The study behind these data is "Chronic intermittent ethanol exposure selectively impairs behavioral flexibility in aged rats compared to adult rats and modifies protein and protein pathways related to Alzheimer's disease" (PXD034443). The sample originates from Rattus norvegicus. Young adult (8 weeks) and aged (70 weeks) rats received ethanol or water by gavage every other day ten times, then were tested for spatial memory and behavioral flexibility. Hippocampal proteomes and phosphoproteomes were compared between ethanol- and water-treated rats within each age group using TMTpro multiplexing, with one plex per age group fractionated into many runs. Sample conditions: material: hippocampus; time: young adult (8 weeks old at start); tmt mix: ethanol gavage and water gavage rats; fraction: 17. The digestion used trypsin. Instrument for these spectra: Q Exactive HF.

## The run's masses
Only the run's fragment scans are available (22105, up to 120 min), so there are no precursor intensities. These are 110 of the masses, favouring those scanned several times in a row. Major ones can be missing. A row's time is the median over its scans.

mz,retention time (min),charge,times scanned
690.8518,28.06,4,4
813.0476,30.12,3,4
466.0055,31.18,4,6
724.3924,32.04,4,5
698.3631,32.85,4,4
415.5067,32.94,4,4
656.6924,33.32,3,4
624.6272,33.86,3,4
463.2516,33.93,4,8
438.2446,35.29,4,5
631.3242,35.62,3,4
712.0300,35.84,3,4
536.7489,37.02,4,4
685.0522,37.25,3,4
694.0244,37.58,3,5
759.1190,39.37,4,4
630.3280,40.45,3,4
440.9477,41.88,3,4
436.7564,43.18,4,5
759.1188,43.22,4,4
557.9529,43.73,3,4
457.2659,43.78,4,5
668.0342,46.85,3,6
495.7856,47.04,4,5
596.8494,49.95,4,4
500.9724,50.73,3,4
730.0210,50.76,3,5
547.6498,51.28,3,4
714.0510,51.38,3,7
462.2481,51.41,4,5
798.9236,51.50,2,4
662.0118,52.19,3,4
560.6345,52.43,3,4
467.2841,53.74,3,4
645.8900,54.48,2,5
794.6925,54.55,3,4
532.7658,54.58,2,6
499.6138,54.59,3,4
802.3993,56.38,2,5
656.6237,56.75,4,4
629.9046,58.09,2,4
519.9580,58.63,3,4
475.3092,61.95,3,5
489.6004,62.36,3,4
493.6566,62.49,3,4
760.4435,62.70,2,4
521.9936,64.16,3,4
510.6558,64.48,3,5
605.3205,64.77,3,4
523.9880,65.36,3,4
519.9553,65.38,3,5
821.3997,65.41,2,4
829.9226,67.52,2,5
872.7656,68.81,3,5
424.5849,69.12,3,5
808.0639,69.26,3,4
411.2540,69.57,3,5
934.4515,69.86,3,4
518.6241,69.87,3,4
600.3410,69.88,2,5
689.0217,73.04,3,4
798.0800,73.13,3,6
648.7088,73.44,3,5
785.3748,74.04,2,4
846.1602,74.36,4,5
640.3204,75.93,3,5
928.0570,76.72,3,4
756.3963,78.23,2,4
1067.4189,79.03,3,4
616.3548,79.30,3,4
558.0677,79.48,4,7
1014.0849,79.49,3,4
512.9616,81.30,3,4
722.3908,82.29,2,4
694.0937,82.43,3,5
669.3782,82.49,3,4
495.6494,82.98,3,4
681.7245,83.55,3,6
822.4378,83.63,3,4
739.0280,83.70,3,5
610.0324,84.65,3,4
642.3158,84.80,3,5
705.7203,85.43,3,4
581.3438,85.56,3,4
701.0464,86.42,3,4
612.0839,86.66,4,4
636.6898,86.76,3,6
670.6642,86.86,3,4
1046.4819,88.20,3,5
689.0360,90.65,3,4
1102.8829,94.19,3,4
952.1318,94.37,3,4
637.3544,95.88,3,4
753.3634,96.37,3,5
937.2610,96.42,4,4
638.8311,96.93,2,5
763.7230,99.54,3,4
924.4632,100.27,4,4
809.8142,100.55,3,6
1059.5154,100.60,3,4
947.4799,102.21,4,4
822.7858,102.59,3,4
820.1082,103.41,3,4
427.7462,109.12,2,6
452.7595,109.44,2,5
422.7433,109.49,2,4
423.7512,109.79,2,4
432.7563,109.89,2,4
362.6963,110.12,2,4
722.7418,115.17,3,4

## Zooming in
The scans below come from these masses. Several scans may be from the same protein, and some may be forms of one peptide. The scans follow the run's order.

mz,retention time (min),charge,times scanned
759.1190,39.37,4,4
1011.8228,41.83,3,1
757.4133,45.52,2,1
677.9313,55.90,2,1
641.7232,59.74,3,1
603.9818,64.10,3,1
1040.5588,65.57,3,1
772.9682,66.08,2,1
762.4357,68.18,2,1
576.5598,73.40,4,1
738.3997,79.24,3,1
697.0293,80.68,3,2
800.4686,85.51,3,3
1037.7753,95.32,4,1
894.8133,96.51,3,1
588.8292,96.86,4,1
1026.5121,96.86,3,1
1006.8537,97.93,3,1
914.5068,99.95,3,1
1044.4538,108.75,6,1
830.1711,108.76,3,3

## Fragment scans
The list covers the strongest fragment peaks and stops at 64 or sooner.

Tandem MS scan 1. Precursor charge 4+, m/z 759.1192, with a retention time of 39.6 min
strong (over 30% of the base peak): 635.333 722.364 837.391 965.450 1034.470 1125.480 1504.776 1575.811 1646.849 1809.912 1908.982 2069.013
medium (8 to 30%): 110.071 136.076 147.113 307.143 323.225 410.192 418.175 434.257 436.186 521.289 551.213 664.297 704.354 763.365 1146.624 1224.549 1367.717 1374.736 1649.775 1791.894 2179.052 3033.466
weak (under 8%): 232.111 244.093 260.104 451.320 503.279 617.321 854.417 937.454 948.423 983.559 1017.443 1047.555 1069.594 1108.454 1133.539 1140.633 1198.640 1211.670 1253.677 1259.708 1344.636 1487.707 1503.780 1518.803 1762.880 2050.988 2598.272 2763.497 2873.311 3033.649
Suggested sequence: [TMTpro]-ESNSN[Deamidated]QC[Carbamidomethyl]VYAAHNSVVIDEC[Carbamidomethyl]K[TMTpro]
Confidence: confident, 98%
Protein: Excitatory amino acid transporter 2 (Slc1a2, P31596)
Assigned peaks: 451.320 y1 | 1253.677 y8 | 1367.717 y9 | 1504.776 y10 | 1575.811 y11 | 1646.849 y12 | 1809.912 y13 | 1908.982 y14 | 2069.013 y15 | 434.257 b1 | 521.289 b2 | 635.333 b3 | 722.364 b4 | 837.391 b5 | 965.450 b6 | 1125.480 b7 | 1224.549 b8 | 2179.052 b17 | 1791.894 y13-H2O | 2050.988 y15-H2O | 503.279 b2-H2O | 617.321 b3-H2O | 704.354 b4-H2O | 948.423 b6-NH3 | 1108.454 b7-NH3 | 937.454 a6 | 3033.466 parent | 232.111 int(C[Carbamidomethyl]V-CO) | 244.093 int(N[Deamidated]Q) | 260.104 int(C[Carbamidomethyl]V) | 110.071 immonium H | 136.076 immonium Y

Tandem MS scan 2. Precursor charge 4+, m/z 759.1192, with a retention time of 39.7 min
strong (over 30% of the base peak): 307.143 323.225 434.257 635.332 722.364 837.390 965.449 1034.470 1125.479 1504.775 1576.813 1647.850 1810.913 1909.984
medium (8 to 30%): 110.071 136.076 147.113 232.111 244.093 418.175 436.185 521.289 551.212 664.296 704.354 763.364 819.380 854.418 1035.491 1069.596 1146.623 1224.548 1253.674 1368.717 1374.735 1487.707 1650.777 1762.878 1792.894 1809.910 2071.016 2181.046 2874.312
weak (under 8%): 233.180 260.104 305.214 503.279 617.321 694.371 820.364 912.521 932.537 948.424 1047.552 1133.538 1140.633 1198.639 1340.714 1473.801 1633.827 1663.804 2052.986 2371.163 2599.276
Same precursor as scan 1 and at about the same time. Shared peaks include that scan's b4, b5, b6, b7, b8, y8, y10 and y13.
Suggested sequence: [TMTpro]-ESNSN[Deamidated]QC[Carbamidomethyl]VYAAHNSVVIDEC[Carbamidomethyl]K[TMTpro]
Confidence: confident, 99%
Protein: Excitatory amino acid transporter 2 (Slc1a2, P31596)
Assigned peaks: 1253.674 y8 | 1504.775 y10 | 1809.910 y13 | 434.257 b1 | 521.289 b2 | 635.332 b3 | 722.364 b4 | 837.390 b5 | 965.449 b6 | 1125.479 b7 | 1224.548 b8 | 1792.894 y13-NH3 | 503.279 b2-H2O | 617.321 b3-H2O | 704.354 b4-H2O | 819.380 b5-H2O | 820.364 b5-NH3 | 948.424 b6-NH3 | 694.371 a4 | 232.111 int(C[Carbamidomethyl]V-CO) | 244.093 int(N[Deamidated]Q) | 260.104 int(C[Carbamidomethyl]V) | 110.071 immonium H | 136.076 immonium Y | 305.214 tag ion

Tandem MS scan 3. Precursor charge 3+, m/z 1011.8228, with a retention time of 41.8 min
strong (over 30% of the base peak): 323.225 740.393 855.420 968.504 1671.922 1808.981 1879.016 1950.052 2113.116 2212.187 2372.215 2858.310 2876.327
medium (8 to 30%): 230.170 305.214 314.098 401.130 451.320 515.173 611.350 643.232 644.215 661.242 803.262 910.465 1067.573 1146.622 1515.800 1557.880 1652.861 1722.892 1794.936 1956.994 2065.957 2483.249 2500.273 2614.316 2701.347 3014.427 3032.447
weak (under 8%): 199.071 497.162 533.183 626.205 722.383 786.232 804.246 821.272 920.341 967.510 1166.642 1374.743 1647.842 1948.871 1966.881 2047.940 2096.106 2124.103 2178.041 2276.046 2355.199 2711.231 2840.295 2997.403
Suggested sequence: [TMTpro]-ESNSNQC[Carbamidomethyl]VYAAHN[Deamidated]SVVIDEC[Carbamidomethyl]K[TMTpro]
Confidence: tentative, 45%
Competing matches: [TMTpro]-ESNSN[Deamidated]QC[Carbamidomethyl]VYAAHNSVVIDEC[Carbamidomethyl]K[TMTpro] [doubtful, 20%]; [TMTpro]-ESN[Deamidated]SNQC[Carbamidomethyl]VYAAHNSVVIDEC[Carbamidomethyl]K[TMTpro] [doubtful, 10%]
Positional isomers that this scan does not fully resolve.
Protein: Excitatory amino acid transporter 2 (Slc1a2, P31596), if the peptide is right
Assigned peaks for the first candidate: 451.320 y1 | 611.350 y2 | 740.393 y3 | 855.420 y4 | 968.504 y5 | 1067.573 y6 | 1166.642 y7 | 1647.842 y12 | 1966.881 b15 | 2065.957 b16 | 722.383 y3-H2O | 1948.871 b15-H2O | 2047.940 b16-H2O | 2276.046 b18-H2O | 305.214 tag ion

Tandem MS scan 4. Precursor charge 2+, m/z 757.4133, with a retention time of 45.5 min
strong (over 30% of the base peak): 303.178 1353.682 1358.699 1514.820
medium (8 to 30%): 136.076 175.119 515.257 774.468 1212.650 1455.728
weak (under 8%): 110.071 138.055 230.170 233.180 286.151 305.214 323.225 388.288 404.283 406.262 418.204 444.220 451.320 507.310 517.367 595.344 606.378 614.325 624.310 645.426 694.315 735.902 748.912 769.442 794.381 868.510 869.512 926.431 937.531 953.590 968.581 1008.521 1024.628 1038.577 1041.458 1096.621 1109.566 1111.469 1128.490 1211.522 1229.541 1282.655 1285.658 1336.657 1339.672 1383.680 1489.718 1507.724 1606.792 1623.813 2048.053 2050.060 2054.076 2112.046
Suggested sequence: [TMTpro]-TTVYVVEDQR
Confidence: confident, 99%
Protein: Cysteine-rich and transmembrane domain-containing protein 1 (Cystm1, D3ZR95)
Assigned peaks: 175.119 y1 | 303.178 y2 | 418.204 y3 | 406.262 b1 | 507.310 b2 | 606.378 b3 | 769.442 b4 | 868.510 b5 | 1096.621 b7 | 286.151 y2-NH3 | 136.076 immonium Y | 305.214 tag ion

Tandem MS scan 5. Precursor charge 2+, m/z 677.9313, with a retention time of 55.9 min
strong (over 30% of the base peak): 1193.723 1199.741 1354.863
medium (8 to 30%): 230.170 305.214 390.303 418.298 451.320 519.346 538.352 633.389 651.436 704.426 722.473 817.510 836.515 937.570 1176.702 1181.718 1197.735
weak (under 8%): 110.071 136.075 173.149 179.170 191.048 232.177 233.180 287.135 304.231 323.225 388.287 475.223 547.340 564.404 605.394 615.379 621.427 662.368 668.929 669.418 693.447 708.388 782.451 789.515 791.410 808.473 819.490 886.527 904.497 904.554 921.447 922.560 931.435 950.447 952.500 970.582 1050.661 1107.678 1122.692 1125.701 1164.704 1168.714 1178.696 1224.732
Suggested sequence: [TMTpro]-LTNALSK[TMTpro]
Confidence: confident, 99%
Protein: Dystrobrevin (Dtna, A0A8I5ZQM2)
Assigned peaks: 451.320 y1 | 538.352 y2 | 651.436 y3 | 722.473 y4 | 836.515 y5 | 937.570 y6 | 418.298 b1 | 519.346 b2 | 633.389 b3 | 704.426 b4 | 817.510 b5 | 819.490 y5-NH3 | 615.379 b3-H2O | 886.527 b6-H2O | 390.303 a1 | 605.394 a3 | 789.515 a5 | 668.929 parent-H2O 2+ | 669.418 parent-NH3 2+ | 1354.863 parent | 287.135 int(TNA) | 305.214 tag ion

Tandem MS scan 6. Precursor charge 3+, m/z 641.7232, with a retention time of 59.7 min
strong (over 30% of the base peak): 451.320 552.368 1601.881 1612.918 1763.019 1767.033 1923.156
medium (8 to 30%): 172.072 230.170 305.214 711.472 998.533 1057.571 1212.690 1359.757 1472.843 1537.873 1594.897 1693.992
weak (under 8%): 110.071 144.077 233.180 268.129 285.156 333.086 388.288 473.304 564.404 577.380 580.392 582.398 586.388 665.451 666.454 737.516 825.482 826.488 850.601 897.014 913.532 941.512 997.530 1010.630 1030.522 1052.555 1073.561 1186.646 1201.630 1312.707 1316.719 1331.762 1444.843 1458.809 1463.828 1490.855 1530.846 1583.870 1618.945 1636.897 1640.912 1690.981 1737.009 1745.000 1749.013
Suggested sequence: [TMTpro]-K[TMTpro]LC[Carbamidomethyl]SDFLK[TMTpro]
Confidence: confident, 99%
Protein: SBF1/SBF2 domain-containing protein (6430548M08Rikl, A6IZL7)
Assigned peaks: 451.320 y1 | 564.404 y2 | 711.472 y3 | 913.532 y5 | 1073.561 y6 | 1186.646 y7 | 737.516 b1 | 850.601 b2 | 1010.630 b3 | 1212.690 b5 | 1359.757 b6 | 1472.843 b7 | 1331.762 a6 | 1444.843 a7 | 1923.156 parent | 305.214 tag ion

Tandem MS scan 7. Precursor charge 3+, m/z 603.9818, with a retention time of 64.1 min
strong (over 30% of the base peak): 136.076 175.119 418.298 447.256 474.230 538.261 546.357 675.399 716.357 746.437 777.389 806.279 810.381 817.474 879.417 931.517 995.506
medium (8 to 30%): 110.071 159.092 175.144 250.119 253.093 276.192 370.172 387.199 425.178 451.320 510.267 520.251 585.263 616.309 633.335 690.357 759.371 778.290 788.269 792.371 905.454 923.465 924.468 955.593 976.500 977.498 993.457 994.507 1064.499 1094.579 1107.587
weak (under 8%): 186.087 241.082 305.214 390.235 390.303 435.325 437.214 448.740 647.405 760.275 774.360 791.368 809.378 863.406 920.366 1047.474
Suggested sequence: [TMTpro]-LQEAANYIESPDR
Confidence: confident, 99%
Protein: Neuron navigator 1 (Nav1, D4A5I4)
Assigned peaks: 175.119 y1 | 387.199 y3 | 474.230 y4 | 716.357 y6 | 879.417 y7 | 993.457 y8 | 1064.499 y9 | 418.298 b1 | 546.357 b2 | 675.399 b3 | 746.437 b4 | 817.474 b5 | 931.517 b6 | 1094.579 b7 | 370.172 y3-NH3 | 585.263 y5-H2O | 1047.474 y9-NH3 | 390.303 a1 | 647.405 a3 | 186.087 int(AN) | 136.076 immonium Y | 305.214 tag ion

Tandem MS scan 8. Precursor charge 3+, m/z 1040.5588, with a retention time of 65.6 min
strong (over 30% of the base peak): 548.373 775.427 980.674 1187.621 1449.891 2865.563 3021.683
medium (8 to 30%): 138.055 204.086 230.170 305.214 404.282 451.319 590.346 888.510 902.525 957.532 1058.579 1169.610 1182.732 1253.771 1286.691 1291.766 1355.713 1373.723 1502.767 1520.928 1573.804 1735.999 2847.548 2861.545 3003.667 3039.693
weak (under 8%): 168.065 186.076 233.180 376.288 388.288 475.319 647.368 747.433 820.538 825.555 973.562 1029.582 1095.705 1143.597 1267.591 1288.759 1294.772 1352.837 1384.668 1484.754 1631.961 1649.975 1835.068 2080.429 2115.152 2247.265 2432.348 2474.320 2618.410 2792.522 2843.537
Suggested sequence: not identified

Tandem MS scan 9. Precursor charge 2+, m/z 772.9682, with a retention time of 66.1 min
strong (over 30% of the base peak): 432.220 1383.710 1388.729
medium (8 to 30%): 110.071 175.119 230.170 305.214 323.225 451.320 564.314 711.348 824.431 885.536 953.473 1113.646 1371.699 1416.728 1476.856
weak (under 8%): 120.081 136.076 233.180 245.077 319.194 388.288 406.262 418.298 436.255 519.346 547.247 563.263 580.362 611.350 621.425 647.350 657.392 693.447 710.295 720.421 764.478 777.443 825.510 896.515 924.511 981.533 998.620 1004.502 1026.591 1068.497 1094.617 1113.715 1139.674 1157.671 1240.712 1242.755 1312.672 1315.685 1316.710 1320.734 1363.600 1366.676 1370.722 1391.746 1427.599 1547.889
Suggested sequence: [TMTpro]-TISNGFGLK[TMTpro]
Confidence: fairly confident, 90%
Protein: RAF proto-oncogene serine/threonine-protein kinase (Raf1, P11345)
Assigned peaks: 451.320 y1 | 621.425 y3 | 825.510 y5 | 1026.591 y7 | 1139.674 y8 | 406.262 b1 | 519.346 b2 | 720.421 b4 | 777.443 b5 | 924.511 b6 | 981.533 b7 | 1094.617 b8 | 896.515 a6 | 120.081 immonium F | 305.214 tag ion

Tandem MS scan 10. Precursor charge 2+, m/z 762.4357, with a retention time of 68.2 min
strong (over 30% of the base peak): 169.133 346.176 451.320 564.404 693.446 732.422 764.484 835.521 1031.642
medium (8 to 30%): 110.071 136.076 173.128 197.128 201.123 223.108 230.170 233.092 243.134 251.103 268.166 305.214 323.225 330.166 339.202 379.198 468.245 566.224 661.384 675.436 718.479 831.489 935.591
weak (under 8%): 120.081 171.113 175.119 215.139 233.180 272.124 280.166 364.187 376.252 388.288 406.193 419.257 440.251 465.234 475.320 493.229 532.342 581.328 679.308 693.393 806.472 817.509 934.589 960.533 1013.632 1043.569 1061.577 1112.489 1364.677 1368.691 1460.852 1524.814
Suggested sequence: YSLEPVAAELK[TMTpro]
Confidence: confident, 99%
Protein: Phosphoglycerate kinase 1 (Pgk1, P16617)
Assigned peaks: 451.320 y1 | 564.404 y2 | 693.446 y3 | 764.484 y4 | 835.521 y5 | 934.589 y6 | 1031.642 y7 | 251.103 b2 | 364.187 b3 | 493.229 b4 | 675.436 y3-H2O | 817.509 y5-H2O | 1013.632 y7-H2O | 233.092 b2-H2O | 346.176 b3-H2O | 223.108 a2 | 465.234 a4 | 169.133 int(PV-CO) | 171.113 int(VA) | 173.128 int(SL-CO) | 197.128 int(PV) | 201.123 int(SL) | 215.139 int(LE-CO) | 243.134 int(LE) | 268.166 int(PVA) | 272.124 int(AAE) | 330.166 int(SLE) | 339.202 int(PVAA) | 468.245 int(PVAAE) | 581.328 int(PVAAEL) | 136.076 immonium Y | 305.214 tag ion | 935.591 y6 M+1

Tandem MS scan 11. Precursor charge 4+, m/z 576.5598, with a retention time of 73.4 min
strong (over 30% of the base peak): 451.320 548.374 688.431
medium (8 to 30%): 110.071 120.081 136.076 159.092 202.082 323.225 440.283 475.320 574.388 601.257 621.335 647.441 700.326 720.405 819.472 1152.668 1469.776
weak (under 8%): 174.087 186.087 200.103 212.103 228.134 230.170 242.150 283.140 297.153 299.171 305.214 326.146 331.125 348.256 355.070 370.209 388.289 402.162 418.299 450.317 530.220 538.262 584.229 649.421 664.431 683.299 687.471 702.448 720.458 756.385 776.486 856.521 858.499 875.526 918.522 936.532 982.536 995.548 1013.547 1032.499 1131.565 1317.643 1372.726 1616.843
Suggested sequence: NSEAQAVIQGALNASEATPK[TMTpro]
Confidence: confident, 99%
Protein: Neuron navigator 1 (Nav1, D4A5I4)
Assigned peaks: 451.320 y1 | 548.374 y2 | 649.421 y3 | 720.458 y4 | 936.532 y6 | 202.082 b2 | 331.125 b3 | 402.162 b4 | 530.220 b5 | 601.257 b6 | 700.326 b7 | 702.448 y4-H2O | 918.522 y6-H2O | 584.229 b6-NH3 | 683.299 b7-NH3 | 174.087 a2 | 242.150 int(GAL) | 299.171 int(QAV) | 370.209 int(AQAV) | 305.214 tag ion

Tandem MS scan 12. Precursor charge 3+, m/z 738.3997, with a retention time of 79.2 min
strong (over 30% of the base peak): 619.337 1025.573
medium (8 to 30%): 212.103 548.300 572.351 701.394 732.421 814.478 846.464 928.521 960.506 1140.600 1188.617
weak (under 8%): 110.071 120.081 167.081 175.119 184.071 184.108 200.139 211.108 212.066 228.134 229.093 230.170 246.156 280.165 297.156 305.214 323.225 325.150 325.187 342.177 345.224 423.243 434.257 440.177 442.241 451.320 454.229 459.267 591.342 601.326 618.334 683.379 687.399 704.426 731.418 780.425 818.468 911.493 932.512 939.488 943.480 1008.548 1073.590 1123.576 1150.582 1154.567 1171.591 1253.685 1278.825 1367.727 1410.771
Suggested sequence: [TMTpro]-ENALNNLDPNIELNVAR
Confidence: confident, 99%
Protein: Dystrobrevin (Dtna, A0A8I5ZQM2)
Assigned peaks: 175.119 y1 | 246.156 y2 | 345.224 y3 | 459.267 y4 | 572.351 y5 | 701.394 y6 | 814.478 y7 | 928.521 y8 | 1025.573 y9 | 1140.600 y10 | 1253.685 y11 | 1367.727 y12 | 434.257 b1 | 548.300 b2 | 619.337 b3 | 732.421 b4 | 846.464 b5 | 960.506 b6 | 1073.590 b7 | 1188.617 b8 | 442.241 y4-NH3 | 683.379 y6-H2O | 911.493 y8-NH3 | 1008.548 y9-NH3 | 1123.576 y10-NH3 | 601.326 b3-H2O | 943.480 b6-NH3 | 1171.591 b8-NH3 | 591.342 a3 | 704.426 a4 | 818.468 a5 | 932.512 a6 | 184.108 int(PN-CO) | 200.139 int(LN-CO) | 212.103 int(PN) | 228.134 int(LN) | 229.093 int(NN) | 325.187 int(PNI) | 342.177 int(LNN) | 454.229 int(PNIE) | 305.214 tag ion

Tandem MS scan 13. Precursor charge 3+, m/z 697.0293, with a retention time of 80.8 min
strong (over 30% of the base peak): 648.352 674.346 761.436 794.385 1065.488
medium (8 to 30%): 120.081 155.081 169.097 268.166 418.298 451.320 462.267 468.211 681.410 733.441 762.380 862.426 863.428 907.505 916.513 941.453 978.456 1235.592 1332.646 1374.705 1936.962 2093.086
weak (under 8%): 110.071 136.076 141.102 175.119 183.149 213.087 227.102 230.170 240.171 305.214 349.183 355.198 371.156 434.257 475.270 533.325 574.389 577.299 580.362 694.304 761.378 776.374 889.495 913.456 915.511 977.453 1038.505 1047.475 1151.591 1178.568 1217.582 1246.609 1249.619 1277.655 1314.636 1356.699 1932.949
Suggested sequence: none found

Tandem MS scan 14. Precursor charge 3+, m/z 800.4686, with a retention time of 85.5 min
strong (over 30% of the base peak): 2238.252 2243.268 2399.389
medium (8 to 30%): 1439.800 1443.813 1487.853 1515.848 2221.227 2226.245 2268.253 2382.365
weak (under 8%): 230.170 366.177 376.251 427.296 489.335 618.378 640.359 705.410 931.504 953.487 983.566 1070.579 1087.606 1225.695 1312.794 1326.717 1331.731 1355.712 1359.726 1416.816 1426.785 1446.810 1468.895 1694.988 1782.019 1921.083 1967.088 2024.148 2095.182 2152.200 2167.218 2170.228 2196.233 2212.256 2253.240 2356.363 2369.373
Suggested sequence: unidentified

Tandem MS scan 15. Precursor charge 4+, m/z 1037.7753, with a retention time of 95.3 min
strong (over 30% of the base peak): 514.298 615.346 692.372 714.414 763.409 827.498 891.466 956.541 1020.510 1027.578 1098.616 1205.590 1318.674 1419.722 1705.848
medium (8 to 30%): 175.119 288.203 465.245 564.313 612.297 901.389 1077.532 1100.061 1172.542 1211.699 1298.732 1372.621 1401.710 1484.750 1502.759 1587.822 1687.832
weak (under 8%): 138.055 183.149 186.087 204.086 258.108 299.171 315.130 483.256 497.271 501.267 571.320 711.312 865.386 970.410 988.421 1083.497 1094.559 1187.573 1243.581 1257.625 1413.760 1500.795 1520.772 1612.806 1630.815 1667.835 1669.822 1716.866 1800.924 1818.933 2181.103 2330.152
Suggested sequence: [TMTpro]-C[Carbamidomethyl]VQAQEGQLTTQGLMPLGSQESSDSLAAEIVTPEIR
Confidence: confident, 99%
Protein: Protein Hook homolog 3 (Hook3, A0A8I5ZWS4)
Assigned peaks: 175.119 y1 | 288.203 y2 | 514.298 y4 | 615.346 y5 | 714.414 y6 | 827.498 y7 | 956.541 y8 | 1027.578 y9 | 1098.616 y10 | 1211.699 y11 | 1298.732 y12 | 1413.760 y13 | 1500.795 y14 | 1587.822 y15 | 1716.866 y16 | 1100.061 y21 2+ | 2330.152 y22 | 465.245 b1 | 564.313 b2 | 692.372 b3 | 763.409 b4 | 891.466 b5 | 1020.510 b6 | 1077.532 b7 | 1205.590 b8 | 1318.674 b9 | 1419.722 b10 | 1520.772 b11 | 1705.848 b13 | 1818.933 b14 | 497.271 y4-NH3 | 299.171 y5-H2O 2+ | 2181.103 y21-H2O | 1187.573 b8-H2O | 1401.710 b10-H2O | 1502.759 b11-H2O | 1630.815 b12-H2O | 1687.832 b13-H2O | 1800.924 b14-H2O | 186.087 int(GQ) | 258.108 int(QE) | 315.130 int(QEG) | 483.256 int(PLGSQ) | 612.297 int(PLGSQE)

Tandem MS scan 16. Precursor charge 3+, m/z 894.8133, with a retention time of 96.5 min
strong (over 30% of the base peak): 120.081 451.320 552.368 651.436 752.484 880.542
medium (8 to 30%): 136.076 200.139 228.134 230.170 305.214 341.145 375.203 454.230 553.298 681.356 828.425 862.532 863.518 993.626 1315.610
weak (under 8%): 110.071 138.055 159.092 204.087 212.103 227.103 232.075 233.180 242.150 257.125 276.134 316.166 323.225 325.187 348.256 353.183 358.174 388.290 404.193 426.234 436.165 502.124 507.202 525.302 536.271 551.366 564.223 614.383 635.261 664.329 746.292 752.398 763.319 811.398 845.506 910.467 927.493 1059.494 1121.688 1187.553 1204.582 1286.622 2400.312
Suggested sequence: NLFPENLVQAC[Carbamidomethyl]FQQIQTVTK[TMTpro]
Confidence: confident, 99%
Protein: Excitatory amino acid transporter 2 (Slc1a2, P31596)
Assigned peaks: 451.320 y1 | 552.368 y2 | 651.436 y3 | 752.484 y4 | 880.542 y5 | 993.626 y6 | 1121.688 y7 | 228.134 b2 | 375.203 b3 | 828.425 b7 | 927.493 b8 | 1286.622 b11 | 862.532 y5-H2O | 863.518 y5-NH3 | 358.174 b3-NH3 | 811.398 b7-NH3 | 910.467 b8-NH3 | 200.139 a2 | 227.103 int(PE) | 232.075 int(AC[Carbamidomethyl]) | 242.150 int(QI) | 257.125 int(QQ) | 276.134 int(FQ) | 341.145 int(PEN) | 404.193 int(FQQ) | 436.165 int(C[Carbamidomethyl]FQ) | 454.230 int(PENL) | 507.202 int(QAC[Carbamidomethyl]F) | 553.298 int(PENLV) | 564.223 int(C[Carbamidomethyl]FQQ) | 681.356 int(PENLVQ) | 120.081 immonium F | 305.214 tag ion

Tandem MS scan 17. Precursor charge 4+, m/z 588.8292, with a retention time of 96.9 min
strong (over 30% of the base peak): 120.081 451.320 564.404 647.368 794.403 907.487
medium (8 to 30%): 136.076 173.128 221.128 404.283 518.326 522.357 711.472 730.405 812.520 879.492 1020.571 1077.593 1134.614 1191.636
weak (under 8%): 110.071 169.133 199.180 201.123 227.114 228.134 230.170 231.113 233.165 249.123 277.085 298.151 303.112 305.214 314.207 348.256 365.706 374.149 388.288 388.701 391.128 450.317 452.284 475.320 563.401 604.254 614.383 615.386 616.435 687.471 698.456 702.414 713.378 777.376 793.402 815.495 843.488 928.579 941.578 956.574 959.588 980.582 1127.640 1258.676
Suggested sequence: [TMTpro]-VNEM[Oxidation]IIGGGMAFTFLK[TMTpro]
Confidence: confident, 99%
Protein: Phosphoglycerate kinase 1 (Pgk1, P16617)
Assigned peaks: 451.320 y1 | 564.404 y2 | 711.472 y3 | 812.520 y4 | 959.588 y5 | 404.283 b1 | 518.326 b2 | 647.368 b3 | 794.403 b4 | 907.487 b5 | 1020.571 b6 | 1077.593 b7 | 1134.614 b8 | 1191.636 b9 | 941.578 y5-H2O | 1258.676 y9-NH3 | 730.405 b4-CH4SO | 777.376 b4-NH3 | 843.488 b5-CH4SO | 956.574 b6-CH4SO | 1127.640 b9-CH4SO | 879.492 a5 | 221.128 int(FT-CO) | 228.134 int(IGG) | 231.113 int(FT-H2O) | 249.123 int(FT) | 277.085 int(EM[Oxidation]) | 303.112 int(GGGM) | 391.128 int(NEM[Oxidation]) | 120.081 immonium F | 305.214 tag ion

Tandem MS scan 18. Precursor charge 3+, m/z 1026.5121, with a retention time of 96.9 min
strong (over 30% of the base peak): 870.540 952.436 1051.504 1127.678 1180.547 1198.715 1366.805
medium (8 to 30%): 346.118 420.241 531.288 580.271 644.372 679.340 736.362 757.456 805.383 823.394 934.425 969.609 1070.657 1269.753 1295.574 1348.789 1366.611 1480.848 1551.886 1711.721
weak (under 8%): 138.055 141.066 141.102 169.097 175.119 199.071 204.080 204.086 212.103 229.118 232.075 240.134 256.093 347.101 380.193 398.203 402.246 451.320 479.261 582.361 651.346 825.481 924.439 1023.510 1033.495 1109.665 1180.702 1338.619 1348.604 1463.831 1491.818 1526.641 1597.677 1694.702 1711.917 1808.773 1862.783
Suggested sequence: [TMTpro]-DC[Carbamidomethyl]VGSEVEN[Deamidated]AC[Carbamidomethyl]ANPAAGTVILLENLR
Confidence: confident, 99%
Protein: Phosphoglycerate kinase 1 (Pgk1, P16617)
Assigned peaks: 175.119 y1 | 402.246 y3 | 531.288 y4 | 644.372 y5 | 757.456 y6 | 870.540 y7 | 969.609 y8 | 1070.657 y9 | 1127.678 y10 | 1198.715 y11 | 1269.753 y12 | 1366.805 y13 | 1480.848 y14 | 1551.886 y15 | 1711.917 y16 | 420.241 b1 | 580.271 b2 | 679.340 b3 | 736.362 b4 | 823.394 b5 | 952.436 b6 | 1051.504 b7 | 1180.547 b8 | 1295.574 b9 | 1366.611 b10 | 1526.641 b11 | 1597.677 b12 | 1711.721 b13 | 1808.773 b14 | 1109.665 y10-H2O | 1180.702 y11-H2O | 1348.789 y13-H2O | 1463.831 y14-NH3 | 805.383 b5-H2O | 934.425 b6-H2O | 1033.495 b7-H2O | 1348.604 b10-H2O | 1694.702 b13-NH3 | 1862.783 b15-NH3 | 651.346 a3 | 924.439 a6 | 1023.510 a7 | 1338.619 a10 | 141.102 int(PA-CO) | 169.097 int(PA) | 204.080 int(AC[Carbamidomethyl]-CO) | 212.103 int(NP) | 229.118 int(EV) | 232.075 int(AC[Carbamidomethyl]) | 240.134 int(PAA) | 346.118 int(C[Carbamidomethyl]AN) | 347.101 int(N[Deamidated]AC[Carbamidomethyl]) | 398.203 int(PAAGT)

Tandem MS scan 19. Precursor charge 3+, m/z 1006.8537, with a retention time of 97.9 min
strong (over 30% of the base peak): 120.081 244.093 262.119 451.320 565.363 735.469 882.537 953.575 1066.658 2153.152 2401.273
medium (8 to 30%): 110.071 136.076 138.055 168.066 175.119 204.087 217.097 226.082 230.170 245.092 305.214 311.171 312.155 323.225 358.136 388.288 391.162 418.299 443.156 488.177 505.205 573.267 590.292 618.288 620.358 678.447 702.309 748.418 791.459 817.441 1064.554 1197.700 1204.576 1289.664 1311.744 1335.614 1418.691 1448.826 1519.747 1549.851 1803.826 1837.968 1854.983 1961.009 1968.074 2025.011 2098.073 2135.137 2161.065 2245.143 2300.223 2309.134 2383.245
Suggested sequence: FNENITFGQLGTFTHNMLAFGLNK[TMTpro]
Confidence: confident, 99%
Protein: SBF1/SBF2 domain-containing protein (6430548M08Rikl, A6IZL7)
Assigned peaks: 451.320 y1 | 565.363 y2 | 678.447 y3 | 735.469 y4 | 882.537 y5 | 953.575 y6 | 1066.658 y7 | 1197.700 y8 | 1311.744 y9 | 1549.851 y11 | 1854.983 y14 | 1968.074 y15 | 2153.152 y17 | 2300.223 y18 | 2401.273 y19 | 262.119 b2 | 391.162 b3 | 505.205 b4 | 618.288 b5 | 1837.968 y14-NH3 | 2135.137 y17-H2O | 2383.245 y19-H2O | 245.092 b2-NH3 | 488.177 b4-NH3 | 702.309 b6-NH3 | 590.292 a5 | 226.082 int(NE-H2O) | 244.093 int(NE) | 358.136 int(NEN) | 110.071 immonium H | 120.081 immonium F | 305.214 tag ion

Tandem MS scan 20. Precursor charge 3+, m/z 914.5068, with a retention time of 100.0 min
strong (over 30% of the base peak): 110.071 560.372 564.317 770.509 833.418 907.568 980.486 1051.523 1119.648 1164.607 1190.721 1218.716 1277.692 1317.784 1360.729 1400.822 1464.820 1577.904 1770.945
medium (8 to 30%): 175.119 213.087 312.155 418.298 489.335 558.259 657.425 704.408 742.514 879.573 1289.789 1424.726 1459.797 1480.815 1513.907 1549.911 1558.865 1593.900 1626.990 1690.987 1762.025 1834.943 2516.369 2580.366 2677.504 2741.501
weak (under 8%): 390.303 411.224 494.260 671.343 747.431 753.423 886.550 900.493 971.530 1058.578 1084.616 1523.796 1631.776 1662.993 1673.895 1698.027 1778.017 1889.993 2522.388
Suggested sequence: [TMTpro]-LAAPIHPDVVM[Oxidation]LIAFPGDILM[Dioxidation]R
Confidence: fairly confident, 90%
Protein: Excitatory amino acid transporter 2 (Slc1a2, P31596)
Assigned peaks: 175.119 y1 | 564.317 y4 | 833.418 y7 | 980.486 y8 | 1051.523 y9 | 1164.607 y10 | 1277.692 y11 | 1424.726 y12 | 1523.796 y13 | 1834.943 y16 | 418.298 b1 | 489.335 b2 | 560.372 b3 | 657.425 b4 | 770.509 b5 | 907.568 b6 | 1119.648 b8 | 1218.716 b9 | 1317.784 b10 | 1464.820 b11 | 1577.904 b12 | 1690.987 b13 | 1762.025 b14 | 1360.729 y12-CH4SO | 1459.797 y13-CH4SO | 1558.865 y14-CH4SO | 1673.895 y15-CH4SO | 1770.945 y16-CH4SO | 1400.822 b11-CH4SO | 1513.907 b12-CH4SO | 1626.990 b13-CH4SO | 1698.027 b14-CH4SO | 390.303 a1 | 742.514 a5 | 879.573 a6 | 1190.721 a9 | 1289.789 a10 | 1549.911 a12 | 1662.993 a13 | 2741.501 parent | 213.087 int(PD) | 312.155 int(PDV) | 411.224 int(PDVV) | 558.259 int(PDVVM[Oxidation]) | 671.343 int(PDVVM[Oxidation]L) | 110.071 immonium H

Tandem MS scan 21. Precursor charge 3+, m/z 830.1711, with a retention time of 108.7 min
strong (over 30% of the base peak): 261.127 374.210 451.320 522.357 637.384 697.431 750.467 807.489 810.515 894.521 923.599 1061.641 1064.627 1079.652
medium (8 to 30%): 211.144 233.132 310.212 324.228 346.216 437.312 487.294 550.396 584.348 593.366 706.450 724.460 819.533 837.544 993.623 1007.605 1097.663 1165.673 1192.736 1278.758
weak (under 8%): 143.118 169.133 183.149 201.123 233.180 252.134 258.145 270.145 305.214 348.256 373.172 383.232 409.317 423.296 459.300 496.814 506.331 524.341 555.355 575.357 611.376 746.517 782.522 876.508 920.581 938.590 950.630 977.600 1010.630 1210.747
Suggested sequence: M[Oxidation]LILPLIISSLITGLSGLDAK[TMTpro]
Confidence: confident, 99%
Protein: Excitatory amino acid transporter 2 (Slc1a2, P31596)
Assigned peaks: 451.320 y1 | 522.357 y2 | 637.384 y3 | 750.467 y4 | 807.489 y5 | 894.521 y6 | 1007.605 y7 | 1064.627 y8 | 1165.673 y9 | 1278.758 y10 | 261.127 b2 | 374.210 b3 | 487.294 b4 | 584.348 b5 | 697.431 b6 | 810.515 b7 | 923.599 b8 | 1010.630 b9 | 1097.663 b10 | 1210.747 b11 | 876.508 y6-H2O | 310.212 b3-CH4SO | 423.296 b4-CH4SO | 746.517 b7-CH4SO | 1079.652 b10-H2O | 1192.736 b11-H2O | 233.132 a2 | 346.216 a3 | 459.300 a4 | 782.522 a7 | 183.149 int(LP-CO) | 201.123 int(IS) | 211.144 int(LP) | 258.145 int(GLS) | 324.228 int(ILP) | 373.172 int(SGLD) | 437.312 int(LILP) | 524.341 int(PLIIS) | 611.376 int(PLIISS) | 305.214 tag ion

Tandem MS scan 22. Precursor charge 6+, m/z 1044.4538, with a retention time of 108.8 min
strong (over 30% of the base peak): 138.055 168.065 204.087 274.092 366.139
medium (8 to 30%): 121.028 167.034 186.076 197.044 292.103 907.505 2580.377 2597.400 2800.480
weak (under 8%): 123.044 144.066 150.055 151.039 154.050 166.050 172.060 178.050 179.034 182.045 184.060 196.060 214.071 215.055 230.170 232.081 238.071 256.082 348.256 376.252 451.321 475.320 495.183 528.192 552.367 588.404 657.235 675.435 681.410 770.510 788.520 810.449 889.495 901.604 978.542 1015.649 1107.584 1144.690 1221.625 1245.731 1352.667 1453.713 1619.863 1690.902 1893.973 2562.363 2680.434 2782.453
Suggested sequence: [TMTpro]-AVISLLNETMNEAPEETK[TMTpro], glycosylated (about 3664 Da of glycan, composition uncertain)
Confidence: fairly confident, 90%
Protein: Excitatory amino acid transporter 2 (Slc1a2, P31596)
Assigned peaks: 451.321 y1 | 552.367 y2 | 681.410 y3 | 810.449 y4 | 907.505 y5 | 978.542 y6 | 1107.584 y7 | 1221.625 y8 | 1352.667 y9 | 1453.713 y10 | 376.252 b1 | 475.320 b2 | 588.404 b3 | 675.435 b4 | 788.520 b5 | 901.604 b6 | 1015.649 b7 | 1144.690 b8 | 1245.731 b9 | 1619.863 b12 | 1690.902 b13 | 889.495 y5-H2O | 770.510 b5-H2O | 348.256 a1 | 138.055 HexNAc fragment | 144.066 HexNAc fragment | 168.065 HexNAc-2H2O | 186.076 HexNAc-H2O | 204.087 HexNAc | 274.092 NeuAc-H2O | 292.103 NeuAc | 366.139 HexHexNAc | 528.192 Hex2HexNAc | 657.235 HexHexNAcNeuAc | 2597.400 Y0 | 2800.480 Y1

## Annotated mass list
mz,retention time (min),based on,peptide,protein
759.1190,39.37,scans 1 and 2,[TMTpro]-ESNSN[Deamidated]QC[Carbamidomethyl]VYAAHNSVVIDEC[Carbamidomethyl]K[TMTpro],Slc1a2
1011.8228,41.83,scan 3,[TMTpro]-ESNSNQC[Carbamidomethyl]VYAAHN[Deamidated]SVVIDEC[Carbamidomethyl]K[TMTpro] (only a guess),"Slc1a2, if the peptide is right"
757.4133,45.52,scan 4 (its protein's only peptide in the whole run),[TMTpro]-TTVYVVEDQR,Cystm1 (rests on one peptide)
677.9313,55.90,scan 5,[TMTpro]-LTNALSK[TMTpro],Dtna
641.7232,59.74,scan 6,[TMTpro]-K[TMTpro]LC[Carbamidomethyl]SDFLK[TMTpro],SBF1/SBF2 domain-containing protein (A6IZL7)
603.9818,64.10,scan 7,[TMTpro]-LQEAANYIESPDR,Nav1
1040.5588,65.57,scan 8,unknown,-
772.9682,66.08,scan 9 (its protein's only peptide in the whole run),[TMTpro]-TISNGFGLK[TMTpro],Raf1 (rests on one peptide)
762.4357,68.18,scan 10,YSLEPVAAELK[TMTpro],Pgk1
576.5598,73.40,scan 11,NSEAQAVIQGALNASEATPK[TMTpro],Nav1
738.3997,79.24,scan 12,[TMTpro]-ENALNNLDPNIELNVAR,Dtna
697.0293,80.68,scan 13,unknown,-
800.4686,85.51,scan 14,unknown,-
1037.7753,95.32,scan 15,[TMTpro]-C[Carbamidomethyl]VQAQEGQLTTQGLMPLGSQESSDSLAAEIVTPEIR,Hook3
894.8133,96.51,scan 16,NLFPENLVQAC[Carbamidomethyl]FQQIQTVTK[TMTpro],Slc1a2
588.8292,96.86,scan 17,[TMTpro]-VNEM[Oxidation]IIGGGMAFTFLK[TMTpro],Pgk1
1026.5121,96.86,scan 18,[TMTpro]-DC[Carbamidomethyl]VGSEVEN[Deamidated]AC[Carbamidomethyl]ANPAAGTVILLENLR,Pgk1
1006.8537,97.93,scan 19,FNENITFGQLGTFTHNMLAFGLNK[TMTpro],SBF1/SBF2 domain-containing protein (A6IZL7)
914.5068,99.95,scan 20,[TMTpro]-LAAPIHPDVVM[Oxidation]LIAFPGDILM[Dioxidation]R,Slc1a2
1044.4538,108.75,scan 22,"[TMTpro]-AVISLLNETMNEAPEETK[TMTpro], glycosylated (about 3664 Da of glycan, composition uncertain)",Slc1a2
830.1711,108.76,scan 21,M[Oxidation]LILPLIISSLITGLSGLDAK[TMTpro],Slc1a2

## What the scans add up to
- Scans 1, 2, 16, 20, 21 and 22: 5 peptides of Excitatory amino acid transporter 2 (Slc1a2, P31596). These scans cover residues 66-87, 91-111, 174-193, 209-226 and 530-550 of its 573 residues. Scan 3 may belong here too.
- Scans 5 and 12: 2 peptides of Dystrobrevin (Dtna, A0A8I5ZQM2). These scans cover residues 64-80 and 299-305 of its 746 residues.
- Scans 6 and 19: 2 peptides of SBF1/SBF2 domain-containing protein (6430548M08Rikl, A6IZL7). These scans cover residues 350-381 of its 407 residues.
- Scans 7 and 11: 2 peptides of Neuron navigator 1 (Nav1, D4A5I4). These scans cover residues 1428-1447 and 2128-2140 of its 2152 residues.
- Scans 10, 17 and 18: 3 peptides of Phosphoglycerate kinase 1 (Pgk1, P16617). These scans cover residues 76-86, 98-123 and 231-246 of its 417 residues.